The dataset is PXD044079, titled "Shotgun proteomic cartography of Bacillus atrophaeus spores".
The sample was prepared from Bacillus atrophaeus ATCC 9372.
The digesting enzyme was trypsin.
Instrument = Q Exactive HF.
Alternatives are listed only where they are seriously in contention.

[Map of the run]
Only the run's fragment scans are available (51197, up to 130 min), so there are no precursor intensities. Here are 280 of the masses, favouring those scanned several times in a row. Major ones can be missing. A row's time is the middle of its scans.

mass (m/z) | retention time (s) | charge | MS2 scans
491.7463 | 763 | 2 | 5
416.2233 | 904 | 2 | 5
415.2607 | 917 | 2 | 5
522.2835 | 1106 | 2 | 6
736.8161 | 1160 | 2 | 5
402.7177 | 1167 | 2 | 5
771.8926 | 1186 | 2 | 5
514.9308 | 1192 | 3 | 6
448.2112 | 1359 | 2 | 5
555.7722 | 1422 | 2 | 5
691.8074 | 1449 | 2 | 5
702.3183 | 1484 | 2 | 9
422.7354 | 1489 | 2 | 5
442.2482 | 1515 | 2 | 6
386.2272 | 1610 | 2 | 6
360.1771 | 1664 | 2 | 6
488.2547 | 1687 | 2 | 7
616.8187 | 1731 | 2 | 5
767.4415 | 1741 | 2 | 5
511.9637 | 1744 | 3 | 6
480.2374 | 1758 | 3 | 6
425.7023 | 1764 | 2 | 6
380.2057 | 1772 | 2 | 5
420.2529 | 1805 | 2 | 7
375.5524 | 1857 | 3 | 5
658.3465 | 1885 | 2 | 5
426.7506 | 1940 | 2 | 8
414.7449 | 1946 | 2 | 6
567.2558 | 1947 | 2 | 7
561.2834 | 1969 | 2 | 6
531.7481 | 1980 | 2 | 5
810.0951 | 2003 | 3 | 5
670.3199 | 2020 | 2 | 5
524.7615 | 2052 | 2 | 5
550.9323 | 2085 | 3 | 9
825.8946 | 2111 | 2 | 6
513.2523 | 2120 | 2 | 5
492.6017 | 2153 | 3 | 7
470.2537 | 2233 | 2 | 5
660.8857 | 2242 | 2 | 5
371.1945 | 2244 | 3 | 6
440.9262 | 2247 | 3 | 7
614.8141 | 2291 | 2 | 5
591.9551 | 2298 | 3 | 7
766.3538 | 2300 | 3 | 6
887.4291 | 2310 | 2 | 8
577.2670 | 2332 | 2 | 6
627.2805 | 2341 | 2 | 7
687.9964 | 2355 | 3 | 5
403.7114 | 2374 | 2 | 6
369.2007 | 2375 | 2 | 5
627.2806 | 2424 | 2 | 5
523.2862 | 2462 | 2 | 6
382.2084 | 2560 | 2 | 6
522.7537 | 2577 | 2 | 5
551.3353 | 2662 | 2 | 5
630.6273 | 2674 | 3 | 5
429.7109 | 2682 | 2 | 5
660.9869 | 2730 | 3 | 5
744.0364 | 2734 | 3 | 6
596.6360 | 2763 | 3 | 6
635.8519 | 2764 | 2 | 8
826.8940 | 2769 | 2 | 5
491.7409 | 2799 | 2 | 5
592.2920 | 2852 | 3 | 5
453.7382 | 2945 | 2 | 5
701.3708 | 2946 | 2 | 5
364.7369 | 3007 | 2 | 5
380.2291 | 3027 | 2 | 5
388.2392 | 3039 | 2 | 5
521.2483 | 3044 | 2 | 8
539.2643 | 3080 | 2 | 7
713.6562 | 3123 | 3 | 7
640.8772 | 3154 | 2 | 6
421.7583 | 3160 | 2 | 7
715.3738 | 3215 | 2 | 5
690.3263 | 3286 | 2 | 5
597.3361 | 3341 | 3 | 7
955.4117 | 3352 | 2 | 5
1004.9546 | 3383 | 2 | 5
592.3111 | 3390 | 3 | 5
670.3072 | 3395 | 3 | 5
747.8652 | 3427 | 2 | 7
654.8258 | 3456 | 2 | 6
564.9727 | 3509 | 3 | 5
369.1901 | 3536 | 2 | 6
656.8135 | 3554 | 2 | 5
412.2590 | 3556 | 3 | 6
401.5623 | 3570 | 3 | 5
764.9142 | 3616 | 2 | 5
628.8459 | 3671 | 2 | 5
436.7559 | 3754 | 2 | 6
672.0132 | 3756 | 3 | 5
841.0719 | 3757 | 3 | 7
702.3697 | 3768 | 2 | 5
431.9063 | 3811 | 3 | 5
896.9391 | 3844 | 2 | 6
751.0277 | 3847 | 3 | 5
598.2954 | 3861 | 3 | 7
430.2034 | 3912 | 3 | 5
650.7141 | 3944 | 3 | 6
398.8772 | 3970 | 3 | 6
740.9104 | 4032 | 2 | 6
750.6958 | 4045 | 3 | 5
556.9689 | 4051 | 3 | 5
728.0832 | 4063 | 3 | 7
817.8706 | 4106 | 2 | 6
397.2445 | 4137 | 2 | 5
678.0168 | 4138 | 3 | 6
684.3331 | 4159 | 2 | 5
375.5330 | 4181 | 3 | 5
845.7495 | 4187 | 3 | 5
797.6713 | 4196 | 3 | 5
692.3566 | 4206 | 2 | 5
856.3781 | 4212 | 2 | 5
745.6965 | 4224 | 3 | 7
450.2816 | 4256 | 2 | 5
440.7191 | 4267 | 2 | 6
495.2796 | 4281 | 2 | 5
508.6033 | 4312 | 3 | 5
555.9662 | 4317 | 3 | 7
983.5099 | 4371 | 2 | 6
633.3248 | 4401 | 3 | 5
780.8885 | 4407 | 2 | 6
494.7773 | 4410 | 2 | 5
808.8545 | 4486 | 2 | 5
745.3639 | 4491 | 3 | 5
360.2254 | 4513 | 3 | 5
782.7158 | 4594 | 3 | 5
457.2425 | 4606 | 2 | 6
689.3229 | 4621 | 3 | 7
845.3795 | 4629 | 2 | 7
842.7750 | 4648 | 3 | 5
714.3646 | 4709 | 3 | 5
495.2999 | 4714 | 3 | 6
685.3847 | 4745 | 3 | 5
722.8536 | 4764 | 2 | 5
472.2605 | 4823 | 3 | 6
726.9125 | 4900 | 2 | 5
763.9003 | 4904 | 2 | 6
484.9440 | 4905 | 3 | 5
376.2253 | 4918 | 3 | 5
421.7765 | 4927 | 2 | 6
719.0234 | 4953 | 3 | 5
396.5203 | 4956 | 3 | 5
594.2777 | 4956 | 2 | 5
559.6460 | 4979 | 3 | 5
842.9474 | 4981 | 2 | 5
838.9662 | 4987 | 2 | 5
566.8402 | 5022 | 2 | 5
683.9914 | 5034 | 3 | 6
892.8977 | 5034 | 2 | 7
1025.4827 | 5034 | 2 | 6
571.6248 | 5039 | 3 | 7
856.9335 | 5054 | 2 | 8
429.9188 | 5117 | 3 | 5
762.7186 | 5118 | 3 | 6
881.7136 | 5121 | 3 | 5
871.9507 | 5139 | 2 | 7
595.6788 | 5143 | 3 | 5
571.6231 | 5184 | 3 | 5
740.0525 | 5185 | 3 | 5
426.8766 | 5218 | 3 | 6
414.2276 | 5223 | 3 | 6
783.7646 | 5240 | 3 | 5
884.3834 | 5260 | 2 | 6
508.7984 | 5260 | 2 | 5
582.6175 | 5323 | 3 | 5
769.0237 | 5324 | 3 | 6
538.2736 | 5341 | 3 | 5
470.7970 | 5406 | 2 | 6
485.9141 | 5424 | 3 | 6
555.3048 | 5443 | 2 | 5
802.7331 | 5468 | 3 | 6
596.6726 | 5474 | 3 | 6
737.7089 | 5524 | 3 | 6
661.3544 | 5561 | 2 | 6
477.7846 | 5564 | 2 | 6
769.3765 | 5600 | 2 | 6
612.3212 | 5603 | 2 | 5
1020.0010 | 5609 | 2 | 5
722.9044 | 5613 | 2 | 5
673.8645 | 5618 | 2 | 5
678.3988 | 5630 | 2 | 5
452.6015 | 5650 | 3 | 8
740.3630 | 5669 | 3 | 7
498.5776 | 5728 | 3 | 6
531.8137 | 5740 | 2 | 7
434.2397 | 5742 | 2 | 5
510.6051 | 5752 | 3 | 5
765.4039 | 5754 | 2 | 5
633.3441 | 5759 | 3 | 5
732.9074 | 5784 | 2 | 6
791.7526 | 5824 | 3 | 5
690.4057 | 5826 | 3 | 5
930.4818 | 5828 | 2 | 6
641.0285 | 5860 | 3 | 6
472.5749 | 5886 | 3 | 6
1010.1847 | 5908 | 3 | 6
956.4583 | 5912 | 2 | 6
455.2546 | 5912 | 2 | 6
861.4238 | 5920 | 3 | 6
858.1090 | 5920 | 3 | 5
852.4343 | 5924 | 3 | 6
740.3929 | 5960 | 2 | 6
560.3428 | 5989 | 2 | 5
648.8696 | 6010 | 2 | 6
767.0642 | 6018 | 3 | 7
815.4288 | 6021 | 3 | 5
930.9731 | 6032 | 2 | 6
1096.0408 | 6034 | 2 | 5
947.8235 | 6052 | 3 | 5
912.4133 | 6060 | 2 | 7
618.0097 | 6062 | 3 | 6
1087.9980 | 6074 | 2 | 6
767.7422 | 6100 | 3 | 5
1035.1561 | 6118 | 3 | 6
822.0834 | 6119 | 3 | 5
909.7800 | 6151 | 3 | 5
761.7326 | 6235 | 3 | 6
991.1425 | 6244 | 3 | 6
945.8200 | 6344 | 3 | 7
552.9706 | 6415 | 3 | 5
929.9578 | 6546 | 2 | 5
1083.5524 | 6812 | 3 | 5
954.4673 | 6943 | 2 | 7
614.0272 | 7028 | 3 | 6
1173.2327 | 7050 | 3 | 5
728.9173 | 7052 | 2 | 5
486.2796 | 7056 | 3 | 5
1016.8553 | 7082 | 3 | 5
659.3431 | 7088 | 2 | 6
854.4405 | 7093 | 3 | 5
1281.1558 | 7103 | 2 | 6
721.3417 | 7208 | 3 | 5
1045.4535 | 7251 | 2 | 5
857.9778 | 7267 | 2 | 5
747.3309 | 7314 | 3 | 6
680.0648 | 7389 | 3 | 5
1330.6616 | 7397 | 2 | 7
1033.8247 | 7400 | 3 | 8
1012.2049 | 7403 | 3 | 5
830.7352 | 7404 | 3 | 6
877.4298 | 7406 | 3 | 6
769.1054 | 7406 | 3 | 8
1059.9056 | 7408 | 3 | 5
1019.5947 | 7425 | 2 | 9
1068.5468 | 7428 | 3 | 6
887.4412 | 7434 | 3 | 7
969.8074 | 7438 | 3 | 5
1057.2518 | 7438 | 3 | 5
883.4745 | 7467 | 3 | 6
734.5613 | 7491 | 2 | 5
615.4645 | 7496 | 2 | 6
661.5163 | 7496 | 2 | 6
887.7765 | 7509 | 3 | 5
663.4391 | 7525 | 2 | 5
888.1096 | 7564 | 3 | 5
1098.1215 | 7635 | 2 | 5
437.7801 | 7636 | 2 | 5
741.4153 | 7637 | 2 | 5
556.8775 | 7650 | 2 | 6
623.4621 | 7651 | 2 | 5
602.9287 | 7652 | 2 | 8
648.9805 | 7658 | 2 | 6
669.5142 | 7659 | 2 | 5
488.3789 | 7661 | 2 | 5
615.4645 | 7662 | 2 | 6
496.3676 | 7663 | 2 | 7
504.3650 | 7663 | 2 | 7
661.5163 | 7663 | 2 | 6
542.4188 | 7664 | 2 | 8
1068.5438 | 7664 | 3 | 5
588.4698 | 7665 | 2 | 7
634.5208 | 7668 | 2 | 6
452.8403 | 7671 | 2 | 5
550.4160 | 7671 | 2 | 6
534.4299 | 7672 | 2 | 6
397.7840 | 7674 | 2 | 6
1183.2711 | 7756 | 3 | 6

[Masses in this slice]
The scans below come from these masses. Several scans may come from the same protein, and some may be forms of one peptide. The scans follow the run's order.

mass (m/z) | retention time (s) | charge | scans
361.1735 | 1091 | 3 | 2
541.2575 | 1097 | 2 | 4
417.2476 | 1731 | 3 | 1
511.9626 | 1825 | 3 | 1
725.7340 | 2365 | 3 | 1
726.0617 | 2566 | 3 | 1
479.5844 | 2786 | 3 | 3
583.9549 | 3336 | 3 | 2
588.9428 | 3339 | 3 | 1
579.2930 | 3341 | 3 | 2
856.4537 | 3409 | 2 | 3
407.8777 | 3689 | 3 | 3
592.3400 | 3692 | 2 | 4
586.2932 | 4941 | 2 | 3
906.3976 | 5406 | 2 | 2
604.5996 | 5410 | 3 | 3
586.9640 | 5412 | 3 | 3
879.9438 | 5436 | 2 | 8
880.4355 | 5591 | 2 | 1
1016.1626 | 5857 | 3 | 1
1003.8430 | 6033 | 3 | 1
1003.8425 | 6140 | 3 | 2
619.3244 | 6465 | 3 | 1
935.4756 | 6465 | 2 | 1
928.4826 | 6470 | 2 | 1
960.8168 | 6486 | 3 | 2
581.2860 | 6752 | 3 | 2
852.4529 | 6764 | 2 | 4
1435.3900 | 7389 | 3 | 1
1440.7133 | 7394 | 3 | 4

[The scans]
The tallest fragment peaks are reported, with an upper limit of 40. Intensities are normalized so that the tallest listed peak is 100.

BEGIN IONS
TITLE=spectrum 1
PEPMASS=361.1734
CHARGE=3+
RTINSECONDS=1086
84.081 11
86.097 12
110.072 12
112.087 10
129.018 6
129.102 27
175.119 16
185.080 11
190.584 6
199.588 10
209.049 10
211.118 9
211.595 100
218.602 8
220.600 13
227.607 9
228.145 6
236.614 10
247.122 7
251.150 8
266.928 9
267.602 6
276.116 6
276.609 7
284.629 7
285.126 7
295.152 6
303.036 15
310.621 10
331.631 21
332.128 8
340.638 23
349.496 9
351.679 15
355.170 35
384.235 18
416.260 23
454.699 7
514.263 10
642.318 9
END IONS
Proposed sequence: GVAREDIQR with a calcium ion in place of two protons (+37.947 Da); the site is not settled
Conf.: 90%
Close rivals: none found
Source protein: Elongation factor Tu (tuf, A0ABN3ZL50)
Assigned peaks: 175.119 is y1 | 416.260 is y3 | 285.126 is y4(2+) | 384.235 is b4 | 276.116 is y4-H2O(2+) | 276.609 is y4-NH3(2+) | 340.638 is y5-H2O(2+) | 454.699 is y7-NH3(2+) | 129.102 is a2 | 355.170 is precursor-H2O(3+) | 86.097 is Imm-L/I | 112.087 is Imm-R-NH3

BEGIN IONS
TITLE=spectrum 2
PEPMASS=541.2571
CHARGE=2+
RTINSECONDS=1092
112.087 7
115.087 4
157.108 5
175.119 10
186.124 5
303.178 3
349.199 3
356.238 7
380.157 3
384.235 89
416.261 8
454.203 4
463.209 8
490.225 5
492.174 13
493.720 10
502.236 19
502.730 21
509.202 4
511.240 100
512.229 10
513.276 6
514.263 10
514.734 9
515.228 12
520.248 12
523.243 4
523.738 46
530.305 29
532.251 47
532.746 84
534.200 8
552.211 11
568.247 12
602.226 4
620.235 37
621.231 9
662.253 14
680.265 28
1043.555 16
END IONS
The same neutral mass as scan 1, in a different charge state and at about the same time. Recurring here: scan 1's b4, y1 and y3.
Proposed sequence: GVAREDIQR with a calcium ion in place of two protons (+37.947 Da) (unlocalised)
Conf.: 90%
Close rivals: none found
Source protein: Elongation factor Tu (tuf, A0ABN3ZL50)
Assigned peaks: 175.119 is y1 | 303.178 is y2 | 416.261 is y3 | 463.209 is y7(2+) | 384.235 is b4 | 513.276 is b5 | 454.203 is b8(2+) | 157.108 is y1-H2O | 552.211 is y4-NH3 | 680.265 is y5-H2O | 356.238 is a4 | 532.251 is precursor-H2O(2+) | 532.746 is precursor-NH3(2+) | 112.087 is Imm-R-NH3

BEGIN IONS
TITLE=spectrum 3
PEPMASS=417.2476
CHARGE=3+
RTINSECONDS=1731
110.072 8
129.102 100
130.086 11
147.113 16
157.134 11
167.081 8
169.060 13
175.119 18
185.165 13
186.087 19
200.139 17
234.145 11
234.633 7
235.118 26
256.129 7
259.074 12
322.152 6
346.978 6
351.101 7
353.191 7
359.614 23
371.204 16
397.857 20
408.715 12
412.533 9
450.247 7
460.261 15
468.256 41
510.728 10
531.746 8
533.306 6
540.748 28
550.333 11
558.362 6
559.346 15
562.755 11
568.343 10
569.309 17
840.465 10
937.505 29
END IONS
Proposed sequence: LAKPGTITPHSK
Conf.: 99%
Close rivals: none found
Source protein: Elongation factor Tu (tuf, A0ABN3ZL50)
Assigned peaks: 147.113 is y1 | 234.145 is y2 | 371.204 is y3 | 468.256 is y4 | 234.633 is y4(2+) | 569.309 is y5 | 840.465 is y8 | 937.505 is y9 | 533.306 is y10(2+) | 568.343 is b6 | 129.102 is y1-H2O | 130.086 is y1-NH3 | 353.191 is y3-H2O | 450.247 is y4-H2O | 460.261 is y9-H2O(2+) | 550.333 is b6-H2O | 157.134 is a2 | 256.129 is PGT internal | 322.152 is PHS internal | 110.072 is Imm-H

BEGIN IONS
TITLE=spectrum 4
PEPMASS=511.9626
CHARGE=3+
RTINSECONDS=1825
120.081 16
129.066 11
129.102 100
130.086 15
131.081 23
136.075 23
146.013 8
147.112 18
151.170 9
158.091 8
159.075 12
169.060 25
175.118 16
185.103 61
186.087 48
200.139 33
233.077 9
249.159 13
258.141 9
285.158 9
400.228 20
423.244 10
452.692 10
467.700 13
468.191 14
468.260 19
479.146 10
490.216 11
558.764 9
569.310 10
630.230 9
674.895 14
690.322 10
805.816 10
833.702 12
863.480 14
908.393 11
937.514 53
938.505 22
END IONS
Against scan 3, this peptide measures about 284.15 Da heavier. Shared peaks include scan 3's y1, y4, y5 and y9.
Proposed sequence: GQVLAKPGTITPHSK
Conf.: 90%
Close rivals: none found
Source protein: Elongation factor Tu (tuf, A0ABN3ZL50)
Assigned peaks: 147.112 is y1 | 468.260 is y4 | 569.310 is y5 | 937.514 is y9 | 674.895 is y13(2+) | 186.087 is b2 | 285.158 is b3 | 129.102 is y1-H2O | 130.086 is y1-NH3 | 169.060 is b2-NH3 | 158.091 is a2

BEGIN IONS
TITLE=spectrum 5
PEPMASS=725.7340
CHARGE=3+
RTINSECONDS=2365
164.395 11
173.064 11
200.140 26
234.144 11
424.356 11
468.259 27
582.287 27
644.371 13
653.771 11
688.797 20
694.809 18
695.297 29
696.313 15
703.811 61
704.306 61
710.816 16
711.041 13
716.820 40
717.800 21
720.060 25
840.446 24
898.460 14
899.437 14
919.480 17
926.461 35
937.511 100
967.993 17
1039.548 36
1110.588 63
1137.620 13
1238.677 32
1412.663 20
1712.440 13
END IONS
Relative to scan 4, the neutral mass is about 641.31 Da heavier. The peaks in common include scan 4's y4 and y9. Moved by the same mass: scan 4's b3 to 926.461 (b8 here).
Proposed sequence: EDIQRGQVLAKPGTITPHSK
Conf.: 90%
Close rivals: none found
Source protein: Elongation factor Tu (tuf, A0ABN3ZL50)
Assigned peaks: 234.144 is y2 | 468.259 is y4 | 840.446 is y8 | 937.511 is y9 | 644.371 is y18(3+) | 926.461 is b8 | 1039.548 is b9 | 1110.588 is b10 | 1238.677 is b11 | 720.060 is precursor-NH3(3+) | 200.140 is AK internal

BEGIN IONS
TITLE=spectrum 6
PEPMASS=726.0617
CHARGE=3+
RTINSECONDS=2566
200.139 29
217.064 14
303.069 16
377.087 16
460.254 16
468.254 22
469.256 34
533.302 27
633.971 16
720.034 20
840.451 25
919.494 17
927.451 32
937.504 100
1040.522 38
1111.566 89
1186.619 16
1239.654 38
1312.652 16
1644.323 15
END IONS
Proposed sequence: EDIQ(+0.98)RGQVLAKPGTITPHSK
Conf.: 45%
Close rivals: EDIQRGQ(+0.98)VLAKPGTITPHSK - 40%
Source protein: Elongation factor Tu (tuf, A0ABN3ZL50)
Assigned peaks (top candidate): 468.254 is y4 | 840.451 is y8 | 937.504 is y9 | 469.256 is y9(2+) | 533.302 is y10(2+) | 927.451 is b8 | 1040.522 is b9 | 1111.566 is b10 | 1239.654 is b11 | 919.494 is y9-H2O | 460.254 is y9-H2O(2+) | 200.139 is AK internal

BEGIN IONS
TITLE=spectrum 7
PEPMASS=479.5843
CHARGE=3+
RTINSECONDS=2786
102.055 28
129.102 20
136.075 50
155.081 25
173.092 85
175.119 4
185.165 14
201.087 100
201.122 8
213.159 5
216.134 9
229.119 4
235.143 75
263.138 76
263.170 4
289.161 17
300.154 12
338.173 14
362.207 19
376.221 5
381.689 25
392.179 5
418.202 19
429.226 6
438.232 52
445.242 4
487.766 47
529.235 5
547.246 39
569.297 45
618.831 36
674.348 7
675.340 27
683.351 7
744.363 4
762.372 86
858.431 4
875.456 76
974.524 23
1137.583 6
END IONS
Proposed sequence: AEVYVLSKEEGGR
Conf.: 99%
Close rivals: none found
Source protein: Elongation factor Tu (tuf, A0ABN3ZL50)
Assigned peaks: 175.119 is y1 | 289.161 is y3 | 418.202 is y4 | 547.246 is y5 | 675.340 is y6 | 338.173 is y6(2+) | 762.372 is y7 | 381.689 is y7(2+) | 875.456 is y8 | 438.232 is y8(2+) | 974.524 is y9 | 487.766 is y9(2+) | 1137.583 is y10 | 569.297 is y10(2+) | 618.831 is y11(2+) | 683.351 is y12(2+) | 201.087 is b2 | 300.154 is b3 | 529.235 is y5-H2O | 744.363 is y7-H2O | 858.431 is y8-NH3 | 429.226 is y8-H2O(2+) | 674.348 is y12-H2O(2+) | 173.092 is a2 | 185.165 is VL-CO internal | 201.122 is LS internal | 213.159 is VL internal | 216.134 is SK internal | 229.119 is EV internal | 235.143 is VY-CO internal | 263.138 is VY internal | 362.207 is VYV internal | 376.221 is YVL internal | 392.179 is EVY internal | 102.055 is Imm-E | 136.075 is Imm-Y

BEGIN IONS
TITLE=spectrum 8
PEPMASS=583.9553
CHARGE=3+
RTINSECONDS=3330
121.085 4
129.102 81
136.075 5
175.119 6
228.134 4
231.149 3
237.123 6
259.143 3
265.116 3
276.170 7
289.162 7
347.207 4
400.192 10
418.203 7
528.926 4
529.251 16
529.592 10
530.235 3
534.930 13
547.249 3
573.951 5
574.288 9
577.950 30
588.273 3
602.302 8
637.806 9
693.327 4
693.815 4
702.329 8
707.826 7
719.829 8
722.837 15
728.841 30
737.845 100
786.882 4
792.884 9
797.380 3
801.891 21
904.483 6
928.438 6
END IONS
Proposed sequence: no peptide assigned

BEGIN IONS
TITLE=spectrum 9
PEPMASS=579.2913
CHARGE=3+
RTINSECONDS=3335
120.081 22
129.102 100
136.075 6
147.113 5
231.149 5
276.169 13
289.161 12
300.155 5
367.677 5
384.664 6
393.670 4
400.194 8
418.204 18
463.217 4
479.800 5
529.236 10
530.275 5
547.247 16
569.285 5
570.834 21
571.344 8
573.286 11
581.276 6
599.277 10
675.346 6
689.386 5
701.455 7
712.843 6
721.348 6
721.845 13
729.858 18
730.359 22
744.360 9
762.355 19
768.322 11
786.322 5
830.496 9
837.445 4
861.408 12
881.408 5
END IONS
Proposed sequence: none found

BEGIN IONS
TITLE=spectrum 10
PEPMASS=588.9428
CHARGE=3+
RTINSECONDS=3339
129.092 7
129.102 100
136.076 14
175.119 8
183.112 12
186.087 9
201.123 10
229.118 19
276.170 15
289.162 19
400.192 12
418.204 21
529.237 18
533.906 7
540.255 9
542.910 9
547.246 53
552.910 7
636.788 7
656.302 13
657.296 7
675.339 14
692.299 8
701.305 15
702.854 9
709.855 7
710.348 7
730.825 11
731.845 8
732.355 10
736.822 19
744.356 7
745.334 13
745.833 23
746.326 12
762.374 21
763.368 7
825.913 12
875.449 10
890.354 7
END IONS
Compared with scan 7, the neutral mass is about 328.08 Da heavier. The peaks in common include scan 7's y1, y3, y4, y5, y6, y7 and y8.
Proposed sequence: FKAEVYVLSKEEGGR + an iron(III) ion in place of three protons (+52.911 Da) (site open)
Conf.: 90%
Close rivals: none found
Source protein: Elongation factor Tu (tuf, A0ABN3ZL50)
Assigned peaks: 175.119 is y1 | 289.162 is y3 | 418.204 is y4 | 547.246 is y5 | 675.339 is y6 | 762.374 is y7 | 875.449 is y8 | 745.334 is y13(2+) | 276.170 is b2 | 890.354 is b7 | 400.192 is y4-H2O | 529.237 is y5-H2O | 744.356 is y7-H2O | 183.112 is LS-H2O internal | 201.123 is LS internal | 136.076 is Imm-Y

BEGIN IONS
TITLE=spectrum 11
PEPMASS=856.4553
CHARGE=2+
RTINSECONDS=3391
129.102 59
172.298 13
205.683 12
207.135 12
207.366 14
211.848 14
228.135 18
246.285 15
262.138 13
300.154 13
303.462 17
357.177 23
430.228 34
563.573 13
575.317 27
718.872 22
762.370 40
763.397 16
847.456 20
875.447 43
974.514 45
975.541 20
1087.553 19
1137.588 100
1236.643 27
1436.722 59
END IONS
Against scan 10, this peptide measures about 52.91 Da lighter. Shared peaks include that scan's y7 and y8. Moved by the same mass, divided by the ion's charge: that scan's y13(2+) to 718.872.
Proposed sequence: FKAEVYVLSKEEGGR
Conf.: 90%
Close rivals: none found
Source protein: Elongation factor Tu (tuf, A0ABN3ZL50)
Assigned peaks: 762.370 is y7 | 875.447 is y8 | 974.514 is y9 | 1137.588 is y10 | 1236.643 is y11 | 1436.722 is y13 | 718.872 is y13(2+) | 575.317 is b5 | 847.456 is precursor-H2O(2+) | 300.154 is AEV internal

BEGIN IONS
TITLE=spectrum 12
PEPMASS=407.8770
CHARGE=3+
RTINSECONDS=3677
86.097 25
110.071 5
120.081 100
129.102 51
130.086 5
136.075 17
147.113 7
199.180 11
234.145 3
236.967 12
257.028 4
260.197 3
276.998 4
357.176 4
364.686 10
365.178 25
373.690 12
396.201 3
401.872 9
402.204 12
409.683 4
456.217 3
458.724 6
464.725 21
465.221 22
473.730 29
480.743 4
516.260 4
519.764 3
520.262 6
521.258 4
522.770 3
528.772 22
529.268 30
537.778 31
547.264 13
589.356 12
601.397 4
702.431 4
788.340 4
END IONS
Proposed sequence: not identified

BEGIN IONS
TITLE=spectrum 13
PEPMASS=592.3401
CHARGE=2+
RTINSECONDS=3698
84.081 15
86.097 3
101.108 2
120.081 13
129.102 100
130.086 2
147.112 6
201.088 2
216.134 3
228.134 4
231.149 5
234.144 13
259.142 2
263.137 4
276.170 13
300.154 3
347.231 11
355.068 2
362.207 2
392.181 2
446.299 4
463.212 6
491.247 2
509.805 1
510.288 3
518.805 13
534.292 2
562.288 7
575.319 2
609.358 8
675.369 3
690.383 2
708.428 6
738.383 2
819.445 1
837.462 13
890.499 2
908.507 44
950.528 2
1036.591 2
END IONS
Against scan 11, the neutral mass is about 528.23 Da lighter. Recurring here: that scan's b5. Shifted by that mass: that scan's y7 to 234.144 (y2 here), y10 to 609.358 (y5 here), y11 to 708.428 (y6 here), y13 to 908.507 (y8 here).
Proposed sequence: FKAEVYVLSK
Conf.: 99%
Close rivals: none found
Source protein: Elongation factor Tu (tuf, A0ABN3ZL50)
Assigned peaks: 147.112 is y1 | 234.144 is y2 | 347.231 is y3 | 446.299 is y4 | 609.358 is y5 | 708.428 is y6 | 908.507 is y8 | 1036.591 is y9 | 518.805 is y9(2+) | 276.170 is b2 | 575.319 is b5 | 738.383 is b6 | 837.462 is b7 | 950.528 is b8 | 129.102 is y1-H2O | 130.086 is y1-NH3 | 216.134 is y2-H2O | 890.499 is y8-H2O | 509.805 is y9-H2O(2+) | 259.142 is b2-NH3 | 819.445 is b7-H2O | 510.288 is b9-H2O(2+) | 201.088 is AE internal | 263.137 is VY internal | 300.154 is AEV internal | 362.207 is VYV internal | 392.181 is EVY internal | 491.247 is EVYV internal | 84.081 is Imm-K-NH3 | 86.097 is Imm-L/I | 101.108 is Imm-K | 120.081 is Imm-F

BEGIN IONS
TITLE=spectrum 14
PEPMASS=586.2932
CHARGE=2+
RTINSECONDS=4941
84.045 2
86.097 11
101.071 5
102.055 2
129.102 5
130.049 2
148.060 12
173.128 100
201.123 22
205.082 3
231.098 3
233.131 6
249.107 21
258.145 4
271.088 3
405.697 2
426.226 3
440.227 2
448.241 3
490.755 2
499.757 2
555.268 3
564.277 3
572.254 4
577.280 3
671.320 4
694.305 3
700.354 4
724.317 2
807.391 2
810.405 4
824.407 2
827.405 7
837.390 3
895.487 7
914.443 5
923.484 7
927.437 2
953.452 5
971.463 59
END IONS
Proposed sequence: unassigned

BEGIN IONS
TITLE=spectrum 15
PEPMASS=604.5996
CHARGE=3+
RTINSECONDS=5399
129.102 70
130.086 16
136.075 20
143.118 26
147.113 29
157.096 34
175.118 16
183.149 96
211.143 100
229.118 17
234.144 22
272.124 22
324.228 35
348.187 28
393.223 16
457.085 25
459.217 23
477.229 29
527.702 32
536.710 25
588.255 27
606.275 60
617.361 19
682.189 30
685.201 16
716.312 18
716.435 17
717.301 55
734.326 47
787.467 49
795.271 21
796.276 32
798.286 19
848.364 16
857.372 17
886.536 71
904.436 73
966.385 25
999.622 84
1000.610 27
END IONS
Proposed sequence: VGDEVEIIGLQEENSK with an iron(III) ion in place of three protons (+52.911 Da); the site is not settled
Conf.: 90%
Close rivals: none found
Source protein: Elongation factor Tu (tuf, A0ABN3ZL50)
Assigned peaks: 147.113 is y1 | 234.144 is y2 | 348.187 is y3 | 477.229 is y4 | 606.275 is y5 | 734.326 is y6 | 904.436 is y8 | 157.096 is b2 | 272.124 is b3 | 682.189 is b6 | 795.271 is b7 | 130.086 is y1-NH3 | 459.217 is y4-H2O | 717.301 is y6-NH3 | 129.102 is a2 | 229.118 is VE internal

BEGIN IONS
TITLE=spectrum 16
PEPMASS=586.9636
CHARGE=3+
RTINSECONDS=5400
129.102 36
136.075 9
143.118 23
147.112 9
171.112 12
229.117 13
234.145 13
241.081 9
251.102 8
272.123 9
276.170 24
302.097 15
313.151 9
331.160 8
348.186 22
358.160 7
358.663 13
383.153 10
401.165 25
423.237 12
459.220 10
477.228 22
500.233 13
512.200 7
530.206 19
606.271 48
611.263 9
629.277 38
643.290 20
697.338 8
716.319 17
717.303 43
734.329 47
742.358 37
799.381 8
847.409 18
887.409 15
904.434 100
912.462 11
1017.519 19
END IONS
Against scan 15, this peptide measures about 52.91 Da lighter. The peaks in common include scan 15's b3, y1, y2, y3, y4, y5, y6 and y8. Shifted by that mass: that scan's b6 to 629.277, b7 to 742.358.
Proposed sequence: VGDEVEIIGLQEENSK
Conf.: 99%
Close rivals: none found
Source protein: Elongation factor Tu (tuf, A0ABN3ZL50)
Assigned peaks: 147.112 is y1 | 234.145 is y2 | 348.186 is y3 | 477.228 is y4 | 606.271 is y5 | 734.329 is y6 | 847.409 is y7 | 904.434 is y8 | 1017.519 is y9 | 272.123 is b3 | 401.165 is b4 | 500.233 is b5 | 629.277 is b6 | 742.358 is b7 | 912.462 is b9 | 331.160 is y3-NH3 | 459.220 is y4-H2O | 716.319 is y6-H2O | 717.303 is y6-NH3 | 358.663 is y6-H2O(2+) | 887.409 is y8-NH3 | 383.153 is b4-H2O | 611.263 is b6-H2O | 129.102 is a2 | 143.118 is IG-CO internal | 171.112 is IG internal | 229.117 is EV internal | 302.097 is GDE internal | 358.160 is EVE internal

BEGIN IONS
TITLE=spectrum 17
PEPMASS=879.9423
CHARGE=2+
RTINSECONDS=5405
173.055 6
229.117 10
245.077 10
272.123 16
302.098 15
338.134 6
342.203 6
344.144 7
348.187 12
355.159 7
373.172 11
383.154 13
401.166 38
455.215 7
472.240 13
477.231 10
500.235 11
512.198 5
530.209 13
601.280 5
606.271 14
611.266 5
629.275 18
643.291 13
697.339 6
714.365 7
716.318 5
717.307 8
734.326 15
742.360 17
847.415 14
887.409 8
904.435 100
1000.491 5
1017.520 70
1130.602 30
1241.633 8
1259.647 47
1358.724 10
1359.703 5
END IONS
Same neutral mass as scan 16, at another charge and at about the same time. Recurring here: scan 16's b7, y3, y4, y5, y6, y7, y8 and y9.
Proposed sequence: VGDEVEIIGLQEENSK
Conf.: 99%
Close rivals: none found
Source protein: Elongation factor Tu (tuf, A0ABN3ZL50)
Assigned peaks: 348.187 is y3 | 477.231 is y4 | 606.271 is y5 | 734.326 is y6 | 847.415 is y7 | 904.435 is y8 | 1017.520 is y9 | 1130.602 is y10 | 1259.647 is y11 | 1358.724 is y12 | 272.123 is b3 | 401.166 is b4 | 500.235 is b5 | 629.275 is b6 | 742.360 is b7 | 716.318 is y6-H2O | 717.307 is y6-NH3 | 887.409 is y8-NH3 | 1000.491 is y9-NH3 | 1241.633 is y11-H2O | 383.154 is b4-H2O | 611.266 is b6-H2O | 373.172 is a4 | 472.240 is a5 | 601.280 is a6 | 714.365 is a7 | 173.055 is GD internal | 229.117 is EV internal | 245.077 is DE internal | 302.098 is GDE internal | 342.203 is VEI internal | 344.144 is DEV internal

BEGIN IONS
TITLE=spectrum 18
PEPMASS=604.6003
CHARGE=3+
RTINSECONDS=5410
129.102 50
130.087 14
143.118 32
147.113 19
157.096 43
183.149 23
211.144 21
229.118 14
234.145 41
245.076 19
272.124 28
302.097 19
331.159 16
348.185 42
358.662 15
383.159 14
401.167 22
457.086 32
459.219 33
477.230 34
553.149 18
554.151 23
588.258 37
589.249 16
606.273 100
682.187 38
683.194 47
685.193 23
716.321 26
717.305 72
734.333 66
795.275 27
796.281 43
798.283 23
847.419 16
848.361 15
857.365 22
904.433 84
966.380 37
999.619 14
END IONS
The same precursor as scan 15 and at about the same time. A modification may sit on another residue here, which would move the fragments between the two sites. The peaks in common include that scan's b7, y1, y2, y3, y4, y5, y6 and y8.
Proposed sequence: VGDEVEIIGLQEENSK + an iron(III) ion in place of three protons (+52.911 Da) (site open)
Conf.: 90%
Close rivals: none found
Source protein: Elongation factor Tu (tuf, A0ABN3ZL50)
Assigned peaks: 147.113 is y1 | 234.145 is y2 | 348.185 is y3 | 477.230 is y4 | 606.273 is y5 | 734.333 is y6 | 847.419 is y7 | 904.433 is y8 | 157.096 is b2 | 272.124 is b3 | 401.167 is b4 | 682.187 is b6 | 795.275 is b7 | 130.087 is y1-NH3 | 331.159 is y3-NH3 | 459.219 is y4-H2O | 588.258 is y5-H2O | 589.249 is y5-NH3 | 716.321 is y6-H2O | 717.305 is y6-NH3 | 358.662 is y6-H2O(2+) | 383.159 is b4-H2O | 129.102 is a2 | 229.118 is EV internal | 245.076 is DE internal | 302.097 is GDE internal

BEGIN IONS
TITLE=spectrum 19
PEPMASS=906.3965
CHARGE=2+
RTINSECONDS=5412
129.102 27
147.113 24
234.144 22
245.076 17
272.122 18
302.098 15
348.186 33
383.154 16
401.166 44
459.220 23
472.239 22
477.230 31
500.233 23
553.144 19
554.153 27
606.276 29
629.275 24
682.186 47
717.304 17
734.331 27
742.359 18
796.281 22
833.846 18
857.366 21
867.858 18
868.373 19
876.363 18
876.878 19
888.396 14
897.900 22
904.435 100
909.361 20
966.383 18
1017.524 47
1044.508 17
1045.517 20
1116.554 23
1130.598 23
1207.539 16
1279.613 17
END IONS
The same neutral mass as scan 18, in a different charge state and at about the same time. A modification may sit on another residue here, which would move the fragments between the two sites. Shared peaks include that scan's b6, y1, y2, y3, y4, y5, y6 and y8.
Proposed sequence: VGDEVEIIGLQEENSK with an iron(III) ion in place of three protons (+52.911 Da) (unlocalised)
Conf.: 90%
Close rivals: none found
Source protein: Elongation factor Tu (tuf, A0ABN3ZL50)
Assigned peaks: 147.113 is y1 | 234.144 is y2 | 348.186 is y3 | 477.230 is y4 | 606.276 is y5 | 734.331 is y6 | 904.435 is y8 | 1017.524 is y9 | 1130.598 is y10 | 272.122 is b3 | 553.144 is b5 | 682.186 is b6 | 459.220 is y4-H2O | 717.304 is y6-NH3 | 129.102 is a2 | 500.233 is LQEE internal

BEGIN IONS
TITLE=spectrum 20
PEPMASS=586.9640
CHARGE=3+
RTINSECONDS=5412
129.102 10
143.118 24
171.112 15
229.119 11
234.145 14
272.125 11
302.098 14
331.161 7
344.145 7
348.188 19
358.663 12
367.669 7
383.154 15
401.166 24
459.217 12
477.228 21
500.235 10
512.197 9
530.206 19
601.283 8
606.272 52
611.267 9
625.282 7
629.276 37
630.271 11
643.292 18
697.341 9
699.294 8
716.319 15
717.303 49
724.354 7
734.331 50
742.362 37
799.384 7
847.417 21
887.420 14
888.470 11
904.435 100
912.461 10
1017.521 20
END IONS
The same neutral mass as scan 17, at another charge and at about the same time. Shared peaks include scan 17's b7, y3, y4, y5, y6, y7, y8 and y9.
Proposed sequence: VGDEVEIIGLQEENSK
Conf.: 99%
Close rivals: none found
Source protein: Elongation factor Tu (tuf, A0ABN3ZL50)
Assigned peaks: 234.145 is y2 | 348.188 is y3 | 477.228 is y4 | 606.272 is y5 | 734.331 is y6 | 367.669 is y6(2+) | 847.417 is y7 | 904.435 is y8 | 1017.521 is y9 | 272.125 is b3 | 401.166 is b4 | 500.235 is b5 | 629.276 is b6 | 742.362 is b7 | 912.461 is b9 | 331.161 is y3-NH3 | 459.217 is y4-H2O | 716.319 is y6-H2O | 717.303 is y6-NH3 | 358.663 is y6-H2O(2+) | 383.154 is b4-H2O | 611.267 is b6-H2O | 724.354 is b7-H2O | 129.102 is a2 | 601.283 is a6 | 143.118 is IG-CO internal | 171.112 is IG internal | 229.119 is EV internal | 302.098 is GDE internal | 344.145 is DEV internal

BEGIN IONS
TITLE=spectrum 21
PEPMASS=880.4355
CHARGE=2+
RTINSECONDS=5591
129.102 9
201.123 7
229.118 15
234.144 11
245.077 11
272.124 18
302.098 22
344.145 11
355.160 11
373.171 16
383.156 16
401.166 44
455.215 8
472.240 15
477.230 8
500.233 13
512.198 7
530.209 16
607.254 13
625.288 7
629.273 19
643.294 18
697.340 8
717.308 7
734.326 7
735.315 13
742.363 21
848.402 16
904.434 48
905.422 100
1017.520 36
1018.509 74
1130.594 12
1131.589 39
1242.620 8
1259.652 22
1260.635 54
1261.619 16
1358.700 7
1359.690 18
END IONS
Relative to scan 20, the neutral mass is about 0.99 Da heavier. Shared peaks include that scan's b3, b4, b5, b6, b7 and y2. Shifted by that mass: scan 20's y5 to 607.254, y6 to 735.315, y7 to 848.402, y8 to 905.422, y9 to 1018.509.
Proposed sequence: VGDEVEIIGLQEEN(+0.98)SK
Conf.: 50%
Close rivals: VGDEVEIIGLQ(+0.98)EENSK - 35%
Source protein: Elongation factor Tu (tuf, A0ABN3ZL50)
Assigned peaks (top candidate): 234.144 is y2 | 607.254 is y5 | 735.315 is y6 | 848.402 is y7 | 905.422 is y8 | 1018.509 is y9 | 1131.589 is y10 | 1260.635 is y11 | 1359.690 is y12 | 272.124 is b3 | 401.166 is b4 | 500.233 is b5 | 629.273 is b6 | 742.363 is b7 | 717.308 is y6-H2O | 1242.620 is y11-H2O | 383.156 is b4-H2O | 129.102 is a2 | 373.171 is a4 | 472.240 is a5 | 201.123 is EV-CO internal | 229.118 is EV internal | 245.077 is DE internal | 302.098 is GDE internal | 344.145 is DEV internal

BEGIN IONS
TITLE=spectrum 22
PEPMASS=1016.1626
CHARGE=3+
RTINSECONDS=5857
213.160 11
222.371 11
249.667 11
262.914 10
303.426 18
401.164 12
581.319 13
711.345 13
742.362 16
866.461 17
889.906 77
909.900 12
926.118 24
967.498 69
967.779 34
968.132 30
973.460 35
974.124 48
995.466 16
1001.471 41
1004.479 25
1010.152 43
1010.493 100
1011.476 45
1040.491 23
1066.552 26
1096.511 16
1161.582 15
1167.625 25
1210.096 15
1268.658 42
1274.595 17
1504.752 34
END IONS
Proposed sequence: VGDEVEIIGLQEENSKTTVTGVEMFRK + a calcium ion in place of two protons (+37.947 Da) (site open)
Conf.: 40%
Close rivals: none found
Source protein: Elongation factor Tu (tuf, A0ABN3ZL50), if the peptide is right
Assigned peaks: 581.319 is y4 | 866.461 is y7 | 967.498 is y8 | 1066.552 is y9 | 1167.625 is y10 | 1268.658 is y11 | 1011.476 is y17(2+) | 1096.511 is y19(2+) | 401.164 is b4 | 742.362 is b7 | 889.906 is b16(2+) | 1040.491 is b19(2+) | 1010.152 is precursor-H2O(3+) | 1010.493 is precursor-NH3(3+)

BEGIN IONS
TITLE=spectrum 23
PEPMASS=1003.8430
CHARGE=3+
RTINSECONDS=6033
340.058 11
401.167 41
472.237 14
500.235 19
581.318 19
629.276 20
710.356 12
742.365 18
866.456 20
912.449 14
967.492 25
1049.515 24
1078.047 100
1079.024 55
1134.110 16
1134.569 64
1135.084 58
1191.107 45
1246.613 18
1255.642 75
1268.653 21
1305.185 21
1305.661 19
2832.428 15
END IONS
Relative to scan 20, this peptide measures about 1250.64 Da heavier. Recurring here: that scan's b4, b5, b6 and b7.
Proposed sequence: VGDEVEIIGLQEEN(+0.98)SKTTVTGVEMFRK
Conf.: 60%
Close rivals: VGDEVEIIGLQ(+0.98)EENSKTTVTGVEMFRK - 25%
Source protein: Elongation factor Tu (tuf, A0ABN3ZL50)
Assigned peaks (top candidate): 581.318 is y4 | 710.356 is y5 | 866.456 is y7 | 967.492 is y8 | 1268.653 is y11 | 1049.515 is y18(2+) | 1078.047 is y19(2+) | 1134.569 is y20(2+) | 1191.107 is y21(2+) | 1255.642 is y22(2+) | 1305.185 is y23(2+) | 401.167 is b4 | 500.235 is b5 | 629.276 is b6 | 742.365 is b7 | 472.237 is a5

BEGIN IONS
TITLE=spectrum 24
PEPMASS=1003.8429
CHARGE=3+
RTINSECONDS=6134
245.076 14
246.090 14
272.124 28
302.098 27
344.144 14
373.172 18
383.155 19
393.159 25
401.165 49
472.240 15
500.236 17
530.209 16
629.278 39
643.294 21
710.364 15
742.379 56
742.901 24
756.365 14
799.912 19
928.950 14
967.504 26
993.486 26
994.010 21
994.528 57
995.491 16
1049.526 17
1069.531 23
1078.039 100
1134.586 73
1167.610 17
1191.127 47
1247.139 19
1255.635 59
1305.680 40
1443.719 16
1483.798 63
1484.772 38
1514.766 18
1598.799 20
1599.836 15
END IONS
Relative to scan 20, this peptide measures about 1250.64 Da heavier. The peaks in common include that scan's b3, b4, b5 and b6. Shifted by that mass: scan 20's y3 to 1598.799 (y14 here).
Proposed sequence: VGDEVEIIGLQEEN(+0.98)SKTTVTGVEMFRK
Conf.: 90%
Close rivals: none found
Source protein: Elongation factor Tu (tuf, A0ABN3ZL50)
Assigned peaks: 710.364 is y5 | 967.504 is y8 | 1167.610 is y10 | 1483.798 is y13 | 1598.799 is y14 | 799.912 is y14(2+) | 928.950 is y16(2+) | 1049.526 is y18(2+) | 1078.039 is y19(2+) | 1134.586 is y20(2+) | 1191.127 is y21(2+) | 1255.635 is y22(2+) | 272.124 is b3 | 401.165 is b4 | 500.236 is b5 | 629.278 is b6 | 1069.531 is y19-NH3(2+) | 1247.139 is y22-NH3(2+) | 383.155 is b4-H2O | 373.172 is a4 | 472.240 is a5 | 245.076 is DE internal | 302.098 is GDE internal | 344.144 is DEV internal

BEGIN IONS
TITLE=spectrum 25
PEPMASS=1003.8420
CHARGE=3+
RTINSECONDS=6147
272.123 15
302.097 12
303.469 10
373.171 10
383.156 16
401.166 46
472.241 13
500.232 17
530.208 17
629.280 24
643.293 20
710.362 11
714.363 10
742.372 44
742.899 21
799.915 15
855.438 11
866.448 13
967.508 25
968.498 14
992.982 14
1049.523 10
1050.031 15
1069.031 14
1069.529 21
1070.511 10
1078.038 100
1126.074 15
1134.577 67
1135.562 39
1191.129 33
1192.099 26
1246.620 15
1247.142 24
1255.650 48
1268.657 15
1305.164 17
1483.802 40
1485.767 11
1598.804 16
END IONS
The same precursor as scan 24 and at about the same time. Recurring here: scan 24's y13, y14, y14(2+), y18(2+), y19(2+), y20(2+), y21(2+) and y22(2+).
Proposed sequence: VGDEVEIIGLQEEN(+0.98)SKTTVTGVEMFRK
Conf.: 95%
Close rivals: none found
Source protein: Elongation factor Tu (tuf, A0ABN3ZL50)
Assigned peaks: 710.362 is y5 | 866.448 is y7 | 967.508 is y8 | 1268.657 is y11 | 1483.802 is y13 | 1598.804 is y14 | 799.915 is y14(2+) | 992.982 is y17(2+) | 1049.523 is y18(2+) | 1078.038 is y19(2+) | 1134.577 is y20(2+) | 1191.129 is y21(2+) | 1255.650 is y22(2+) | 1305.164 is y23(2+) | 272.123 is b3 | 401.166 is b4 | 500.232 is b5 | 629.280 is b6 | 742.372 is b7 | 855.438 is b8 | 1069.031 is y19-H2O(2+) | 1069.529 is y19-NH3(2+) | 1126.074 is y20-NH3(2+) | 1246.620 is y22-H2O(2+) | 1247.142 is y22-NH3(2+) | 383.156 is b4-H2O | 373.171 is a4 | 472.241 is a5 | 714.363 is a7 | 302.097 is GDE internal | 1050.031 is y18(2+) iso1

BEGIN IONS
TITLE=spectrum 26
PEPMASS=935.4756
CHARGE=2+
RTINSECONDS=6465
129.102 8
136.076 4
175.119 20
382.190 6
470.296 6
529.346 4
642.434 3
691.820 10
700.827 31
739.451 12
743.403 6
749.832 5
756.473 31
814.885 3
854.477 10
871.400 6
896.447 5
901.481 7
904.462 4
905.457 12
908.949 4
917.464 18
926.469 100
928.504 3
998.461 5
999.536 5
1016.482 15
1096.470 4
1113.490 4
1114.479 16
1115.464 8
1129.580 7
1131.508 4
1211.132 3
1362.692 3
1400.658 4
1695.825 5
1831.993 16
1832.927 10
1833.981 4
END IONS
Proposed sequence: KLLDYAEAGDNIGALLR with a potassium ion in place of a proton (+37.956 Da); the site is not settled
Conf.: 40%
Close rivals: none found
Source protein: Elongation factor Tu (tuf, A0ABN3ZL50), if the peptide is right
Assigned peaks: 175.119 is y1 | 529.346 is y5 | 642.434 is y6 | 756.473 is y7 | 1400.658 is y13 | 700.827 is y13(2+) | 814.885 is y15(2+) | 470.296 is b4 | 904.462 is b8 | 1114.479 is b10 | 1695.825 is b16 | 739.451 is y7-NH3 | 691.820 is y13-H2O(2+) | 749.832 is y14-NH3(2+) | 1096.470 is b10-H2O | 926.469 is precursor-H2O(2+) | 136.076 is Imm-Y

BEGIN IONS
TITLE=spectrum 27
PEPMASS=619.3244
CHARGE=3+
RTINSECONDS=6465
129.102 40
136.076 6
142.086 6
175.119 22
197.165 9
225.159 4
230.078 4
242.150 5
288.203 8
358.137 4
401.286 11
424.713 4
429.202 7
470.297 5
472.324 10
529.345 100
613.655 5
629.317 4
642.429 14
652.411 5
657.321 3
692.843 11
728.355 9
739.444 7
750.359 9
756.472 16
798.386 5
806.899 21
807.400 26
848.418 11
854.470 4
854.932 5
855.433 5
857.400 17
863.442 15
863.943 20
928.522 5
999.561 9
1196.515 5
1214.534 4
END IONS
Proposed sequence: KLLDYAEAGDNIGALLR and an aluminium ion in place of three protons (+23.958 Da), position not fixed by the fragments
Conf.: 90%
Close rivals: none found
Source protein: Elongation factor Tu (tuf, A0ABN3ZL50)
Assigned peaks: 175.119 is y1 | 288.203 is y2 | 401.286 is y3 | 472.324 is y4 | 529.345 is y5 | 642.429 is y6 | 756.472 is y7 | 928.522 is y9 | 999.561 is y10 | 657.321 is b5 | 728.355 is b6 | 857.400 is b7 | 429.202 is b7(2+) | 1214.534 is b11 | 739.444 is y7-NH3 | 854.470 is y8-NH3 | 855.433 is y16-H2O(2+) | 225.159 is b2-NH3 | 1196.515 is b11-H2O | 230.078 is DN internal | 242.150 is IGA internal | 358.137 is AGDN internal | 136.076 is Imm-Y

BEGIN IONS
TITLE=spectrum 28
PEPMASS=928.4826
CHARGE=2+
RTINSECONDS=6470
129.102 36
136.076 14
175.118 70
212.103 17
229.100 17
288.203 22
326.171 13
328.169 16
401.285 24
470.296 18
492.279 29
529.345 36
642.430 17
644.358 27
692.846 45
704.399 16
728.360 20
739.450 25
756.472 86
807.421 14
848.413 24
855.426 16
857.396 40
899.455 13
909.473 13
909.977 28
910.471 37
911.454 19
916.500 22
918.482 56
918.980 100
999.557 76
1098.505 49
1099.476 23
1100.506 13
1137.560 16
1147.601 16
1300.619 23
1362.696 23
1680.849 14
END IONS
Proposed sequence: unidentified

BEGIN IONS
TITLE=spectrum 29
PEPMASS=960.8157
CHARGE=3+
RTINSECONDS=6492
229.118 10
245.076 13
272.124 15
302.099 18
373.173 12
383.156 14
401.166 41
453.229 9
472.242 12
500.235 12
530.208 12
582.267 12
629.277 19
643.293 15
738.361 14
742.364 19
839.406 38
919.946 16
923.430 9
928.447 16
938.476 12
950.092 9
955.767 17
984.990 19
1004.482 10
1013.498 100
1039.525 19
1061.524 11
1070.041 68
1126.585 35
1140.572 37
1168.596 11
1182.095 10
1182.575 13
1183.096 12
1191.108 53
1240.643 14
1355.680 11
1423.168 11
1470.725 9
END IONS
Relative to scan 20, the neutral mass is about 1121.56 Da heavier. Shared peaks include that scan's b3, b4, b5, b6 and b7. Moved by the same mass, divided by the ion's charge: that scan's y6(2+) to 928.447 (y16(2+) here).
Proposed sequence: VGDEVEIIGLQEENSKTTVTGVEMFR
Conf.: 99%
Close rivals: none found
Source protein: Elongation factor Tu (tuf, A0ABN3ZL50)
Assigned peaks: 453.229 is y3 | 582.267 is y4 | 738.361 is y6 | 839.406 is y7 | 938.476 is y8 | 1039.525 is y9 | 1140.572 is y10 | 928.447 is y16(2+) | 984.990 is y17(2+) | 1013.498 is y18(2+) | 1070.041 is y19(2+) | 1126.585 is y20(2+) | 1191.108 is y21(2+) | 1240.643 is y22(2+) | 272.124 is b3 | 401.166 is b4 | 500.235 is b5 | 629.277 is b6 | 742.364 is b7 | 1061.524 is y19-NH3(2+) | 1182.095 is y21-H2O(2+) | 383.156 is b4-H2O | 373.173 is a4 | 472.242 is a5 | 229.118 is EV internal | 245.076 is DE internal | 302.099 is GDE internal

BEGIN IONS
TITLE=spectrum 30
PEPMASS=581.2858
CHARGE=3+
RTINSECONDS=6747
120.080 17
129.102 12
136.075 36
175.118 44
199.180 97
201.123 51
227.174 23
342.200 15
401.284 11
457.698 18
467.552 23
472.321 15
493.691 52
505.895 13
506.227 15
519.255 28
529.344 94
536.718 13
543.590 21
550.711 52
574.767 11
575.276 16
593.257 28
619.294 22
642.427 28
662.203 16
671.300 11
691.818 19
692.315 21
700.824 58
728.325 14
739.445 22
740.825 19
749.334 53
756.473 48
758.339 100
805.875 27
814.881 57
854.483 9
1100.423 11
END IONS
Relative to scan 27, the neutral mass is about 114.12 Da lighter. The peaks in common include that scan's y1, y3, y4, y5, y6 and y7. Shifted by that mass: scan 27's b11 to 1100.423 (b10 here).
Proposed sequence: LLDYAEAGDNIGALLR with a calcium ion in place of two protons (+37.947 Da); the site is not settled
Conf.: 90%
Close rivals: none found
Source protein: Elongation factor Tu (tuf, A0ABN3ZL50)
Assigned peaks: 175.118 is y1 | 401.284 is y3 | 472.321 is y4 | 529.344 is y5 | 642.427 is y6 | 756.473 is y7 | 619.294 is y12(2+) | 700.824 is y13(2+) | 467.552 is y13(3+) | 758.339 is y14(2+) | 505.895 is y14(3+) | 814.881 is y15(2+) | 543.590 is y15(3+) | 227.174 is b2 | 342.200 is b3 | 1100.423 is b10 | 739.445 is y7-NH3 | 574.767 is y11-H2O(2+) | 691.818 is y13-H2O(2+) | 692.315 is y13-NH3(2+) | 749.334 is y14-H2O(2+) | 805.875 is y15-H2O(2+) | 199.180 is a2 | 575.276 is precursor-H2O(3+) | 136.075 is Imm-Y | 506.227 is y14(3+) iso1

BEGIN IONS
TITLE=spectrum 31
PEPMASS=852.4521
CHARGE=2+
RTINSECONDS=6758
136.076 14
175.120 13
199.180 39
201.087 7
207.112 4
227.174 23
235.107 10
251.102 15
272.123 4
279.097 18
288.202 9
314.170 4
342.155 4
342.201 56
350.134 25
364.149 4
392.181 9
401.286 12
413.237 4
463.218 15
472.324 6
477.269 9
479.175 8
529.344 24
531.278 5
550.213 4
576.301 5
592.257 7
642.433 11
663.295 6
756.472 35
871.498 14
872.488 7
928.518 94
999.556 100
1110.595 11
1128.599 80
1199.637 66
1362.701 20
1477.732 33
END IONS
Compared with scan 30, the neutral mass is about 37.95 Da lighter. Recurring here: that scan's b2, b3, y1, y3, y4, y5, y6 and y7.
Proposed sequence: LLDYAEAGDNIGALLR
Conf.: 99%
Close rivals: none found
Source protein: Elongation factor Tu (tuf, A0ABN3ZL50)
Assigned peaks: 175.120 is y1 | 288.202 is y2 | 401.286 is y3 | 472.324 is y4 | 529.344 is y5 | 642.433 is y6 | 756.472 is y7 | 871.498 is y8 | 928.518 is y9 | 999.556 is y10 | 1128.599 is y11 | 1199.637 is y12 | 1362.701 is y13 | 1477.732 is y14 | 227.174 is b2 | 342.201 is b3 | 576.301 is b5 | 1110.595 is y11-H2O | 199.180 is a2 | 201.087 is AE internal | 207.112 is YA-CO internal | 235.107 is YA internal | 251.102 is DY-CO internal | 272.123 is AEA internal | 279.097 is DY internal | 350.134 is DYA internal | 364.149 is YAE internal | 392.181 is LDY internal | 463.218 is LDYA internal | 479.175 is DYAE internal | 136.076 is Imm-Y

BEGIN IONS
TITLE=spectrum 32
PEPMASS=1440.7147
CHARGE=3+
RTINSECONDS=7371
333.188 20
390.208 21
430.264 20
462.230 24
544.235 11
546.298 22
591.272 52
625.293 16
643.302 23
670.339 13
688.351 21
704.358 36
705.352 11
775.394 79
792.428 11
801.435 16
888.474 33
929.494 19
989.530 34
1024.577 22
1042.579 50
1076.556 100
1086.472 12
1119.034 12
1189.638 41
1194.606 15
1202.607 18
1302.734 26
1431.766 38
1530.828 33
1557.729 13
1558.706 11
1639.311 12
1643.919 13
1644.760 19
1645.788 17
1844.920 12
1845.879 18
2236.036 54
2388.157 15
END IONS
Proposed sequence: TTDVTGIIQLPEGVEMVM(+15.99)PGDNTEMIVELISTIAIEEGTR with an M+2 precursor
Conf.: 35%
Close rivals: TTDVTGIIQLPEGVEM(+15.99)VMPGDNTEMIVELISTIAIEEGTR with an M+2 precursor - 35%; TTDVTGIIQLPEGVEMVMPGDNTEM(+15.99)IVELISTIAIEEGTR with an M+2 precursor - 10%
Source protein: Elongation factor Tu (tuf, A0ABN3ZL50)
Assigned peaks (top candidate): 333.188 is y3 | 462.230 is y4 | 591.272 is y5 | 704.358 is y6 | 775.394 is y7 | 888.474 is y8 | 989.530 is y9 | 1076.556 is y10 | 1189.638 is y11 | 1302.734 is y12 | 1431.766 is y13 | 1530.828 is y14 | 1643.919 is y15 | 1194.606 is y22(2+) | 688.351 is b7 | 801.435 is b8 | 929.494 is b9 | 1042.579 is b10 | 670.339 is b7-H2O

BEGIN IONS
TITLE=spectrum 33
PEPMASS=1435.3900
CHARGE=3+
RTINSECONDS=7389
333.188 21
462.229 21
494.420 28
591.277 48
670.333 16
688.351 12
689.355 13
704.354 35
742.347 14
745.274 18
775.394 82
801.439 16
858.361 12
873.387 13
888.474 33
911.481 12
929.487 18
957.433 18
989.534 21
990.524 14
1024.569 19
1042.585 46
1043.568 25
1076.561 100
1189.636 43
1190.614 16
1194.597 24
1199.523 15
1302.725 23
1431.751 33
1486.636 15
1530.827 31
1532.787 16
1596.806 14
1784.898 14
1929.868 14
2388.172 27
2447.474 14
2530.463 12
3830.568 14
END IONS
Proposed sequence: TTDVTGIIQLPEGVEMVMPGDNTEMIVELISTIAIEEGTR with an M+2 precursor
Conf.: 90%
Close rivals: none found
Source protein: Elongation factor Tu (tuf, A0ABN3ZL50)
Assigned peaks: 333.188 is y3 | 462.229 is y4 | 591.277 is y5 | 704.354 is y6 | 775.394 is y7 | 888.474 is y8 | 989.534 is y9 | 1076.561 is y10 | 1189.636 is y11 | 1302.725 is y12 | 1431.751 is y13 | 1530.827 is y14 | 2388.172 is y22 | 1194.597 is y22(2+) | 688.351 is b7 | 801.439 is b8 | 929.487 is b9 | 1042.585 is b10 | 670.333 is b7-H2O | 911.481 is b9-H2O | 1024.569 is b10-H2O | 689.355 is b7 iso1

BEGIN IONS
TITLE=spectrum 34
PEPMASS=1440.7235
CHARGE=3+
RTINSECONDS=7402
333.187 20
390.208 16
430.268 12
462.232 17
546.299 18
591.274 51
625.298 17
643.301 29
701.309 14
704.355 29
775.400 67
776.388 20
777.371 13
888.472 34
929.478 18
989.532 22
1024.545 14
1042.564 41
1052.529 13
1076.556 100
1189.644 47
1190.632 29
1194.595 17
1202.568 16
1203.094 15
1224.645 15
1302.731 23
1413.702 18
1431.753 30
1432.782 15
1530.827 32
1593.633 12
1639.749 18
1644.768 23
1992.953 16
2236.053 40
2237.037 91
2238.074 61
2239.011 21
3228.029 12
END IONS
Proposed sequence: TTDVTGIIQLPEGVEMVM(+15.99)PGDNTEMIVELISTIAIEEGTR with an M+2 precursor
Conf.: 45%
Close rivals: TTDVTGIIQLPEGVEM(+15.99)VMPGDNTEMIVELISTIAIEEGTR with an M+2 precursor - 40%
Source protein: Elongation factor Tu (tuf, A0ABN3ZL50)
Assigned peaks (top candidate): 333.187 is y3 | 462.232 is y4 | 591.274 is y5 | 704.355 is y6 | 775.400 is y7 | 888.472 is y8 | 989.532 is y9 | 1076.556 is y10 | 1189.644 is y11 | 1302.731 is y12 | 1431.753 is y13 | 1530.827 is y14 | 1194.595 is y22(2+) | 929.478 is b9 | 1042.564 is b10

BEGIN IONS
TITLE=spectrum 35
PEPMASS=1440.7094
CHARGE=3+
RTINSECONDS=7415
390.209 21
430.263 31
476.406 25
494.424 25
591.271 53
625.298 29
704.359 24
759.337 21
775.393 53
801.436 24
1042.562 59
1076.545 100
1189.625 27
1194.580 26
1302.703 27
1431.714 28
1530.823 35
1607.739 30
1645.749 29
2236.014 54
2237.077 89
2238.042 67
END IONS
Proposed sequence: TTDVTGIIQLPEGVEMVM(+15.99)PGDNTEMIVELISTIAIEEGTR with an M+2 precursor
Conf.: 40%
Close rivals: TTDVTGIIQLPEGVEM(+15.99)VMPGDNTEMIVELISTIAIEEGTR with an M+2 precursor - 30%; TTDVTGIIQLPEGVEM(+15.99)VMPGDN(+0.98)TEMIVELISTIAIEEGTR with an M+1 precursor - 15%
Source protein: Elongation factor Tu (tuf, A0ABN3ZL50)
Assigned peaks (top candidate): 591.271 is y5 | 704.359 is y6 | 775.393 is y7 | 1076.545 is y10 | 1189.625 is y11 | 1302.703 is y12 | 1530.823 is y14 | 1194.580 is y22(2+) | 801.436 is b8 | 1042.562 is b10

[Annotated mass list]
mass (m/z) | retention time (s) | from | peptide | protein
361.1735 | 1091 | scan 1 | GVAREDIQR + a calcium ion in place of two protons (+37.947 Da) (site open) | tuf
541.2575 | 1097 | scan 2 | GVAREDIQR, carrying a calcium ion in place of two protons (+37.947 Da) at an undetermined site | tuf
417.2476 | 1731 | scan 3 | LAKPGTITPHSK | tuf
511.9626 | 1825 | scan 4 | GQVLAKPGTITPHSK | tuf
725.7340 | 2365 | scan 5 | EDIQRGQVLAKPGTITPHSK | tuf
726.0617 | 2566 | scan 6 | EDIQ(+0.98)RGQVLAKPGTITPHSK (site uncertain) | tuf
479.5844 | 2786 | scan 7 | AEVYVLSKEEGGR | tuf
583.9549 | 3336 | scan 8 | no label | -
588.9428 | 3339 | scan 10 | FKAEVYVLSKEEGGR and an iron(III) ion in place of three protons (+52.911 Da), position not fixed by the fragments | tuf
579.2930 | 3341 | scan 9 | no label | -
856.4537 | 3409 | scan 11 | FKAEVYVLSKEEGGR | tuf
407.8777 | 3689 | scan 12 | no label | -
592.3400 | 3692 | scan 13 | FKAEVYVLSK | tuf
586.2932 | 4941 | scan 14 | no label | -
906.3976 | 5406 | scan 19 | VGDEVEIIGLQEENSK and an iron(III) ion in place of three protons (+52.911 Da), position not fixed by the fragments | tuf
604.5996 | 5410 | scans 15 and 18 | VGDEVEIIGLQEENSK and an iron(III) ion in place of three protons (+52.911 Da), position not fixed by the fragments | tuf
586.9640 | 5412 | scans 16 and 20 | VGDEVEIIGLQEENSK | tuf
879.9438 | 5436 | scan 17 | VGDEVEIIGLQEENSK | tuf
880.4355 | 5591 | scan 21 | VGDEVEIIGLQEEN(+0.98)SK (site uncertain) | tuf
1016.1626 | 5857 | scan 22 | VGDEVEIIGLQEENSKTTVTGVEMFRK and a calcium ion in place of two protons (+37.947 Da), position not fixed by the fragments (only a guess) | tuf, if the peptide is right
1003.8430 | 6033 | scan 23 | VGDEVEIIGLQEEN(+0.98)SKTTVTGVEMFRK (site uncertain) | tuf
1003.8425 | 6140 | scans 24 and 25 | VGDEVEIIGLQEEN(+0.98)SKTTVTGVEMFRK | tuf
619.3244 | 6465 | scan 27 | KLLDYAEAGDNIGALLR plus an aluminium ion in place of three protons (+23.958 Da), site not determined | tuf
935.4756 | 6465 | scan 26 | KLLDYAEAGDNIGALLR and a potassium ion in place of a proton (+37.956 Da), position not fixed by the fragments (only a guess) | tuf, if the peptide is right
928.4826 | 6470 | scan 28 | no label | -
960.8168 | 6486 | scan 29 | VGDEVEIIGLQEENSKTTVTGVEMFR | tuf
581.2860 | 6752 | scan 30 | LLDYAEAGDNIGALLR with a calcium ion in place of two protons (+37.947 Da); the site is not settled | tuf
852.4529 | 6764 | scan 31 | LLDYAEAGDNIGALLR | tuf
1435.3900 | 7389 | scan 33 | TTDVTGIIQLPEGVEMVMPGDNTEMIVELISTIAIEEGTR with an M+2 precursor | tuf
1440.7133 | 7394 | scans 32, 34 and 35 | TTDVTGIIQLPEGVEMVM(+15.99)PGDNTEMIVELISTIAIEEGTR with an M+2 precursor (site uncertain) | tuf

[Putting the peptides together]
- Scans 1, 2, 3, 4, 5, 6, 7, 10, 11, 13, 15, 16, 17, 18, 19, 20, 21, 23, 24, 25, 27, 29, 30, 31, 32, 33, 34 and 35: 13 peptides of Elongation factor Tu (tuf, A0ABN3ZL50). These scans cover residues 240-321 and 337-376 of its 396 residues. Scans 22 and 26 may belong here too.